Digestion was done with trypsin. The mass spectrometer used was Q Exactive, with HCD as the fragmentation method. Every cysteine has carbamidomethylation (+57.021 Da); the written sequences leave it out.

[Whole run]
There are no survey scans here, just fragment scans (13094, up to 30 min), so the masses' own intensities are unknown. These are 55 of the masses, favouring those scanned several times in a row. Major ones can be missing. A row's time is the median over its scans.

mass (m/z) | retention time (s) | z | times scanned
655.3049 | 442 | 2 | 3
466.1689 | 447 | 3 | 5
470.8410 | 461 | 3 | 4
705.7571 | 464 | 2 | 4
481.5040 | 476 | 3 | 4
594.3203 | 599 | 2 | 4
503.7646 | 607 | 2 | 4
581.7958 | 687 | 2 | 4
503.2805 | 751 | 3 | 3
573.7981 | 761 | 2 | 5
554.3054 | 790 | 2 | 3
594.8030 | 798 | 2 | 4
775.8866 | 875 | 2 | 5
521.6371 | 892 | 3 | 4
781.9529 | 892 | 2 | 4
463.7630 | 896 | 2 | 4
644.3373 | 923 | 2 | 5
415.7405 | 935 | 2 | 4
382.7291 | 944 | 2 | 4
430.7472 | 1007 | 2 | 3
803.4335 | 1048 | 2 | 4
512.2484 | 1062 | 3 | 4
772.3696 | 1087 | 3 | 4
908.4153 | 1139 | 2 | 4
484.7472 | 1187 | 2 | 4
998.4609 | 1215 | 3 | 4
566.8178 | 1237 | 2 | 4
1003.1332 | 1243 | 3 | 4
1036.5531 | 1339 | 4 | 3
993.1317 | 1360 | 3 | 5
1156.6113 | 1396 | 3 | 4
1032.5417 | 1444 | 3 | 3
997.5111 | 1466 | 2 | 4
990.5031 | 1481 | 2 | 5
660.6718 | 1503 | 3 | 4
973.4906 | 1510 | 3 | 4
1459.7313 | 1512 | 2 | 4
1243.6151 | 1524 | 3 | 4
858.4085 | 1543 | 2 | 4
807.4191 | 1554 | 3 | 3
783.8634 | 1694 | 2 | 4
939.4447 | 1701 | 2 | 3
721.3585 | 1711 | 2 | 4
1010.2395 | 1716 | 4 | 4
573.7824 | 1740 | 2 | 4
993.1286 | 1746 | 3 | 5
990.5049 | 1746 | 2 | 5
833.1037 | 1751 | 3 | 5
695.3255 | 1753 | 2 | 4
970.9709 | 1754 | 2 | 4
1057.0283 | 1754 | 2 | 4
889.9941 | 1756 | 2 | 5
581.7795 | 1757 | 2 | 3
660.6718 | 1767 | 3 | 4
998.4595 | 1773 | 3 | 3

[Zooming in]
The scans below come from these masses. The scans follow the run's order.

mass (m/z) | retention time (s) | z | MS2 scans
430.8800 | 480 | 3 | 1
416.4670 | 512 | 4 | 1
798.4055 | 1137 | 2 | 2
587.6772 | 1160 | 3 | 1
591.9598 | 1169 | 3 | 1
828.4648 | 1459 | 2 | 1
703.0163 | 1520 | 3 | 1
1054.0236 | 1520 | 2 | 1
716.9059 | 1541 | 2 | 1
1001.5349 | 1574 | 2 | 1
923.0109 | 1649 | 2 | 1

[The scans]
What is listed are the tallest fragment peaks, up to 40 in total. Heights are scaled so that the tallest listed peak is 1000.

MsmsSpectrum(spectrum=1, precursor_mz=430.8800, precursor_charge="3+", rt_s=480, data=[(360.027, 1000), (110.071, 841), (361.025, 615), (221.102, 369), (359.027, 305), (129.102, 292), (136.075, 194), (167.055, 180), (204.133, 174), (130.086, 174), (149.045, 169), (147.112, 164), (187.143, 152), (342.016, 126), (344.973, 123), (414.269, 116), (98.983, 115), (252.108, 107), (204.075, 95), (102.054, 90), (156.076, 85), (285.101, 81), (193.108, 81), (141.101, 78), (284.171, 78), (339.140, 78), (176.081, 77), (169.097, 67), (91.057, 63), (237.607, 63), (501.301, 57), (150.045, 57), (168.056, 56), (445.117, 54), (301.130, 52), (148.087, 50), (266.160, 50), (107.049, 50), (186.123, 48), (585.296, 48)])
Best match: M[Oxidation]HPAAEHSPLGK
Assignment confidence: fairly confident
Marked peaks: {"y1 +K": 147.112, "y2 +G": 204.133, "y4 +PL": 414.269, "y5 +S": 501.301, "b2 +M[Oxidation]H": 285.101, "y1-H2O": 129.102, "y1-NH3": 130.086, "y2-H2O": 186.123, "b2-CH4SO": 221.102, "imm. E": 102.054, "imm. H": 110.071}

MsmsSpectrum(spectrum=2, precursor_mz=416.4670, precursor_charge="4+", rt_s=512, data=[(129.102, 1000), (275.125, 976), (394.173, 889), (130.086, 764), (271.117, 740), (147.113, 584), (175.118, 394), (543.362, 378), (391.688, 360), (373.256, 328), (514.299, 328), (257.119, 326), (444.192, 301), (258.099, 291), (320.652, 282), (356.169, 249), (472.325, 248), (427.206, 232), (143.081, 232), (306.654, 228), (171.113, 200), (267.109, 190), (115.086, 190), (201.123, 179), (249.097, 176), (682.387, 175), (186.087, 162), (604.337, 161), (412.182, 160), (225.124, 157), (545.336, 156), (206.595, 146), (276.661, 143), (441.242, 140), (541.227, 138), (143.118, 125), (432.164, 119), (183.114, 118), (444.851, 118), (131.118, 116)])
Best match: HHHEVAAAQHELGVK
Assignment confidence: confident
Marked peaks: {"y1 +K": 147.113, "y6": 682.387, "y8^2+ +AQ": 441.242, "b2 +HH": 275.125, "b3 +H": 412.182, "b3^2+": 206.595, "b4 +E": 541.227, "b4^2+": 271.117, "b5^2+ +V": 320.652, "b6^2+ +A": 356.169, "b7^2+ +A": 391.688, "b8^2+ +A": 427.206, "y1-H2O": 129.102, "y1-NH3": 130.086, "b3-H2O": 394.173, "internal-AA-CO": 115.086, "internal-AA": 143.081, "internal-VA-CO": 143.118, "internal-VA": 171.113, "internal-HE-H2O": 249.097, "internal-HE": 267.109}

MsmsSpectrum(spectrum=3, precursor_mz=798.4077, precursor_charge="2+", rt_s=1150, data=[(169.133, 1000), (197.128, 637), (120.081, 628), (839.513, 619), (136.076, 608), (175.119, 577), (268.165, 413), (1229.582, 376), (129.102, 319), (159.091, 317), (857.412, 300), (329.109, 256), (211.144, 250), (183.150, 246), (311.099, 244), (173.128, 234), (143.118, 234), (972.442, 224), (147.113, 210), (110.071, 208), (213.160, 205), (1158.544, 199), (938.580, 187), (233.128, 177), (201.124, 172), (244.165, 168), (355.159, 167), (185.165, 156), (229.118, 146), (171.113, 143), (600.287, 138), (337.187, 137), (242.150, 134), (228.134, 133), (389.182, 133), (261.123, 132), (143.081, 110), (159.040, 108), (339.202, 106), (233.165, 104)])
Best match: AVPVASVDSGLYFDR
Assignment confidence: confident
Marked peaks: {"y1 +R": 175.119, "y7": 857.412, "y8 +D": 972.442, "y10 +SV": 1158.544, "y11 +A": 1229.582, "b2 +AV": 171.113, "b3 +P": 268.165, "a2": 143.118, "imm. F": 120.081, "imm. Y": 136.076}

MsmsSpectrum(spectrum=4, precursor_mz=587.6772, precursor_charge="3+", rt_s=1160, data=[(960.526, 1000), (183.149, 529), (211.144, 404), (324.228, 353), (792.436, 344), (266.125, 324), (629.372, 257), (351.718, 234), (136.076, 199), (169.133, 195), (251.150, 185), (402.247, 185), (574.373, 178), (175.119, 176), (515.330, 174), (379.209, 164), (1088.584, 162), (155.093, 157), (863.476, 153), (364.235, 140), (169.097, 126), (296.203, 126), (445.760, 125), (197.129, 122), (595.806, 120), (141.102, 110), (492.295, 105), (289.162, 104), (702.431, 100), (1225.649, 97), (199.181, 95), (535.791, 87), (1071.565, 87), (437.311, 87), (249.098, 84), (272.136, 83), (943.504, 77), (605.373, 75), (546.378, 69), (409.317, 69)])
Best match: VPLLIHQPAYNLLNR
Assignment confidence: confident
Marked peaks: {"y1 +R": 175.119, "y2 +N": 289.162, "y3 +L": 402.247, "y4 +L": 515.330, "y5 +N": 629.372, "y6 +Y": 792.436, "y7 +A": 863.476, "y8 +P": 960.526, "y9 +Q": 1088.584, "y10 +H": 1225.649, "b2 +VP": 197.129, "y2-NH3": 272.136, "y8-NH3": 943.504, "y9-NH3": 1071.565, "a2": 169.133, "internal-PA-CO": 141.102, "internal-PA": 169.097, "internal-PL-CO": 183.149, "internal-PL": 211.144, "internal-IH": 251.150, "internal-HQ": 266.125, "internal-PLL": 324.228, "internal-LIH": 364.235, "internal-IHQ": 379.209, "internal-PLLI": 437.311, "internal-LIHQ": 492.295, "internal-PLLIH": 574.373, "internal-PLLIHQ": 702.431, "imm. Y": 136.076}

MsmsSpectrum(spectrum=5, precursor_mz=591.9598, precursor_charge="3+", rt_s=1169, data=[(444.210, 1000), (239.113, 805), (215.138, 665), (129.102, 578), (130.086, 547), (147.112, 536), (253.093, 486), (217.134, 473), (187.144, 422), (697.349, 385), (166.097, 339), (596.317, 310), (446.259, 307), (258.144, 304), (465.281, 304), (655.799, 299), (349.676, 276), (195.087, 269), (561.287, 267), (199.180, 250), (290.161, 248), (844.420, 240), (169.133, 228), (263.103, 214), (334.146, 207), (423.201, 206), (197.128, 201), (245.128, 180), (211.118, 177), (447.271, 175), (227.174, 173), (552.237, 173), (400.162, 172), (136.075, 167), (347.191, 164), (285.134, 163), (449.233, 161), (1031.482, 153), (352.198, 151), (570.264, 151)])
Best match: HTLLMFDAFHDVAEK
Assignment confidence: confident
Marked peaks: {"y1 +K": 147.112, "y3 +AE": 347.191, "y4 +V": 446.259, "y5 +D": 561.287, "y6^2+ +H": 349.676, "y9 +DAF": 1031.482, "b2 +HT": 239.113, "b3 +L": 352.198, "b4 +L": 465.281, "b5 +M": 596.317, "y1-H2O": 129.102, "y1-NH3": 130.086, "y2-H2O": 258.144, "b4-H2O": 447.271, "b11-H2O^2+": 655.799, "a2": 211.118, "internal-FHD": 400.162, "internal-HDVA": 423.201}

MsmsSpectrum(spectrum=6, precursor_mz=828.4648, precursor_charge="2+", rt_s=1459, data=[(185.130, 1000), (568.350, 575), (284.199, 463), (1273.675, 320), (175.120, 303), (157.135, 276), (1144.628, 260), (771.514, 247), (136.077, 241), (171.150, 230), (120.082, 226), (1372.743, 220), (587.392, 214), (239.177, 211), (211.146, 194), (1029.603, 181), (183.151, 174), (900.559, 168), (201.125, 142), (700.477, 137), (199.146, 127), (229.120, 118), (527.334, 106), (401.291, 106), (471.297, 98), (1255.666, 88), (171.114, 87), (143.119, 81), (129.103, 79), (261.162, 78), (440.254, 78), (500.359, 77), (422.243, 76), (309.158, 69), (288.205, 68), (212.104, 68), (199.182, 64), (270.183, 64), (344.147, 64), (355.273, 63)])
Best match: IAVVEDEEALSVLLR
Assignment confidence: confident
Marked peaks: {"y1 +R": 175.120, "y2 +L": 288.205, "y3 +L": 401.291, "y4 +V": 500.359, "y5 +S": 587.392, "y6 +L": 700.477, "y7 +A": 771.514, "y8 +E": 900.559, "y9 +E": 1029.603, "y10 +D": 1144.628, "y11 +E": 1273.675, "y12 +V": 1372.743, "b2 +IA": 185.130, "b3 +V": 284.199, "a2": 157.135, "internal-AV-CO": 143.119, "internal-AV": 171.114, "internal-VV-CO": 171.150, "internal-VV": 199.146, "internal-LS": 201.125, "internal-VE": 229.120, "internal-AVV": 270.183, "internal-VED": 344.147}

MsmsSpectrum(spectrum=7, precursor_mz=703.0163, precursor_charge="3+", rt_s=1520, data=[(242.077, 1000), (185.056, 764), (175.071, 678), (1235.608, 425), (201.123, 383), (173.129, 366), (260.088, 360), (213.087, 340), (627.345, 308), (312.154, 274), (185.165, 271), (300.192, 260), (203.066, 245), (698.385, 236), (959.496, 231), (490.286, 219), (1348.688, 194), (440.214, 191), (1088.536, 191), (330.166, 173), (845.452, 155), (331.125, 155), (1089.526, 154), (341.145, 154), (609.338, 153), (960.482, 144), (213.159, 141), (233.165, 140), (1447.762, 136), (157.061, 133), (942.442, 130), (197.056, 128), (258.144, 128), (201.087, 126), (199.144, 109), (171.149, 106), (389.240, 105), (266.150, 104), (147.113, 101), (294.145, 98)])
Best match: DSGAETVVIFENFAHTLEK
Assignment confidence: confident
Marked peaks: {"y1 +K": 147.113, "y3 +LE": 389.240, "y4 +T": 490.286, "y5 +H": 627.345, "y6 +A": 698.385, "y7 +F": 845.452, "y8 +N": 959.496, "y9 +E": 1088.536, "y10 +F": 1235.608, "y11 +I": 1348.688, "y12 +V": 1447.762, "b2 +DS": 203.066, "b3 +G": 260.088, "b4 +A": 331.125, "y2-H2O": 258.144, "y5-H2O": 609.338, "b2-H2O": 185.056, "b3-H2O": 242.077, "a2": 175.071, "internal-VV-CO": 171.149, "internal-TV-CO": 173.129, "internal-VI-CO": 185.165, "internal-VV": 199.144, "internal-AE": 201.087, "internal-TV": 201.123, "internal-VI": 213.159, "internal-TVV": 300.192, "internal-ETV-H2O": 312.154, "internal-ETV": 330.166}

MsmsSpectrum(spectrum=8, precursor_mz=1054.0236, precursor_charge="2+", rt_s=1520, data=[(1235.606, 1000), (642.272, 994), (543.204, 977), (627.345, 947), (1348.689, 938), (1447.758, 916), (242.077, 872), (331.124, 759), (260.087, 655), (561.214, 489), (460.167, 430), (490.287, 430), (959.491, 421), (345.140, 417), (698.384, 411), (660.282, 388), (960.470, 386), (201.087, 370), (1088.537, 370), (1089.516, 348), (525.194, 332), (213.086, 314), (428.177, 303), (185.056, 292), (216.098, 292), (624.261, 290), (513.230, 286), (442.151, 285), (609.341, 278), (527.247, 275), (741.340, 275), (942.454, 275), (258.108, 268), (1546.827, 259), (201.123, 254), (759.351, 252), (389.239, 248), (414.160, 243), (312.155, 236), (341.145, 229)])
Same neutral mass as scan 7, in a different charge state and at about the same time. The peaks in common include scan 7's y4, y5, y6, y8, y9, y10, y11 and y12.
Best match: DSGAETVVIFENFAHTLEK
Assignment confidence: confident
Marked peaks: {"y3 +LEK": 389.239, "y4 +T": 490.287, "y5 +H": 627.345, "y6 +A": 698.384, "y8 +NF": 959.491, "y9 +E": 1088.537, "y10 +F": 1235.606, "y11 +I": 1348.689, "y12 +V": 1447.758, "y13 +V": 1546.827, "b3 +DSG": 260.087, "b4 +A": 331.124, "b5 +E": 460.167, "b6 +T": 561.214, "b7 +V": 660.282, "b8 +V": 759.351, "b2-H2O": 185.056, "b3-H2O": 242.077, "b6-H2O": 543.204, "b7-H2O": 642.272, "b8-H2O": 741.340, "internal-AE": 201.087, "internal-TV": 201.123, "internal-SGA": 216.098, "internal-GAE": 258.108, "internal-SGAE": 345.140}

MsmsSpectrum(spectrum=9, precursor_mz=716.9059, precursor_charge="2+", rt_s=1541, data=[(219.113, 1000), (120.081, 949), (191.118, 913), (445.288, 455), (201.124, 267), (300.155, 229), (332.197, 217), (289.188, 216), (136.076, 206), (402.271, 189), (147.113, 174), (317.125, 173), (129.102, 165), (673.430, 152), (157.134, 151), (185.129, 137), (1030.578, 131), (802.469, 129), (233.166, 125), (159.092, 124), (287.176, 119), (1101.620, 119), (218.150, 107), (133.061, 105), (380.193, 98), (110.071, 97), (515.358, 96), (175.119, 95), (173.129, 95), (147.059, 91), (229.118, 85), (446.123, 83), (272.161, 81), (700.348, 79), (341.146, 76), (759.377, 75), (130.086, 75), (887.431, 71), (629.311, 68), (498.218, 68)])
Best match: AFIADLESALLAAK
Assignment confidence: confident
Marked peaks: {"y1 +K": 147.113, "y2 +A": 218.150, "y3 +A": 289.188, "y4 +L": 402.271, "y5 +L": 515.358, "y7 +SA": 673.430, "y8 +E": 802.469, "y10 +DL": 1030.578, "y11 +A": 1101.620, "b2 +AF": 219.113, "b3 +I": 332.197, "y1-H2O": 129.102, "y1-NH3": 130.086, "y2-NH3": 201.124, "y3-NH3": 272.161, "a2": 191.118, "internal-IA-CO": 157.134, "internal-IA": 185.129, "internal-DL": 229.118, "internal-IAD": 300.155, "imm. F": 120.081}

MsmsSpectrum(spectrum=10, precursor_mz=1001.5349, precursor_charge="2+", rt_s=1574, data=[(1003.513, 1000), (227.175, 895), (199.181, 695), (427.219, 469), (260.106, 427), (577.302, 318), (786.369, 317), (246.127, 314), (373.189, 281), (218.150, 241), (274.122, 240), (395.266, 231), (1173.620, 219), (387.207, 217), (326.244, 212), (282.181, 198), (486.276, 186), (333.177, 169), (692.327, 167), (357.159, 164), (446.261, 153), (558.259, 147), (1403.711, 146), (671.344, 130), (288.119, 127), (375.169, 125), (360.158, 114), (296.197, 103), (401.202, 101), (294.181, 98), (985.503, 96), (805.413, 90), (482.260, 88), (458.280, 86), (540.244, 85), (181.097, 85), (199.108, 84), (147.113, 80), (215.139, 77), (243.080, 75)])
Best match: LIVCITEGIPTLDMLDAK
Assignment confidence: confident
Marked peaks: {"y1 +K": 147.113, "y2 +A": 218.150, "y3 +D": 333.177, "y4 +L": 446.261, "y5 +M": 577.302, "y6 +D": 692.327, "y7 +L": 805.413, "y9 +PT": 1003.513, "y11 +GI": 1173.620, "y13 +TE": 1403.711, "b2 +LI": 227.175, "b3 +V": 326.244, "b4 +C": 486.276, "y9-H2O": 985.503, "a2": 199.181, "a4": 458.280, "internal-PT-H2O": 181.097, "internal-PT": 199.108, "internal-IT": 215.139, "internal-CI-CO": 246.127, "internal-VC": 260.106, "internal-CI": 274.122, "internal-TEG": 288.119, "internal-CIT-H2O": 357.159, "internal-LDM": 360.158, "internal-IVC": 373.189, "internal-CIT": 375.169, "internal-ITEG": 401.202, "internal-PTLD": 427.219, "internal-PTLDM": 558.259, "internal-PTLDML": 671.344}

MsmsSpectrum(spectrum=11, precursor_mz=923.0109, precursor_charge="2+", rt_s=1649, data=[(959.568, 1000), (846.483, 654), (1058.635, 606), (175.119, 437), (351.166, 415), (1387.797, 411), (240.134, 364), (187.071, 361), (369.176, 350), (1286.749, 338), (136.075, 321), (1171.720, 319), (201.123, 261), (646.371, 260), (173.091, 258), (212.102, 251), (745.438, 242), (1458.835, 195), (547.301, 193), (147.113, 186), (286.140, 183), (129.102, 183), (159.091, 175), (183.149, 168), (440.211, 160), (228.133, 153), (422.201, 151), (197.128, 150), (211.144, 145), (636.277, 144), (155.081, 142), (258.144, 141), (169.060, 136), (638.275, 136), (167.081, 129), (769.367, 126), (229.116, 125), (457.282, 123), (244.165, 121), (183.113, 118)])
Best match: EGVTATDLVLTVVQMLR
Assignment confidence: confident
Marked peaks: {"y1 +R": 175.119, "y4 +QML": 547.301, "y5 +V": 646.371, "y6 +V": 745.438, "y7 +T": 846.483, "y8 +L": 959.568, "y9 +V": 1058.635, "y10 +L": 1171.720, "y11 +D": 1286.749, "y12 +T": 1387.797, "y13 +A": 1458.835, "b2 +EG": 187.071, "b3 +V": 286.140, "b2-H2O": 169.060, "b4-H2O": 369.176, "b5-H2O": 440.211, "b8-H2O": 769.367, "a3": 258.144, "internal-TA-H2O": 155.081, "internal-TA": 173.091, "internal-VT-H2O": 183.113, "internal-VT": 201.123, "internal-VQ": 228.133, "internal-DL": 229.116}

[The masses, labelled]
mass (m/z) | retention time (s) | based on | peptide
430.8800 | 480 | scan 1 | M[Oxidation]HPAAEHSPLGK
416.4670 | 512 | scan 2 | HHHEVAAAQHELGVK
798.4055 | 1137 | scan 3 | AVPVASVDSGLYFDR
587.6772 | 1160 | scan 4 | VPLLIHQPAYNLLNR
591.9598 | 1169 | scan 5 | HTLLMFDAFHDVAEK
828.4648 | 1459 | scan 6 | IAVVEDEEALSVLLR
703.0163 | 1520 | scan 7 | DSGAETVVIFENFAHTLEK
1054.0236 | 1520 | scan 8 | DSGAETVVIFENFAHTLEK
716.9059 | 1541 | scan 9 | AFIADLESALLAAK
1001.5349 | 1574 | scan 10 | LIVCITEGIPTLDMLDAK
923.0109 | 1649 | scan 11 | EGVTATDLVLTVVQMLR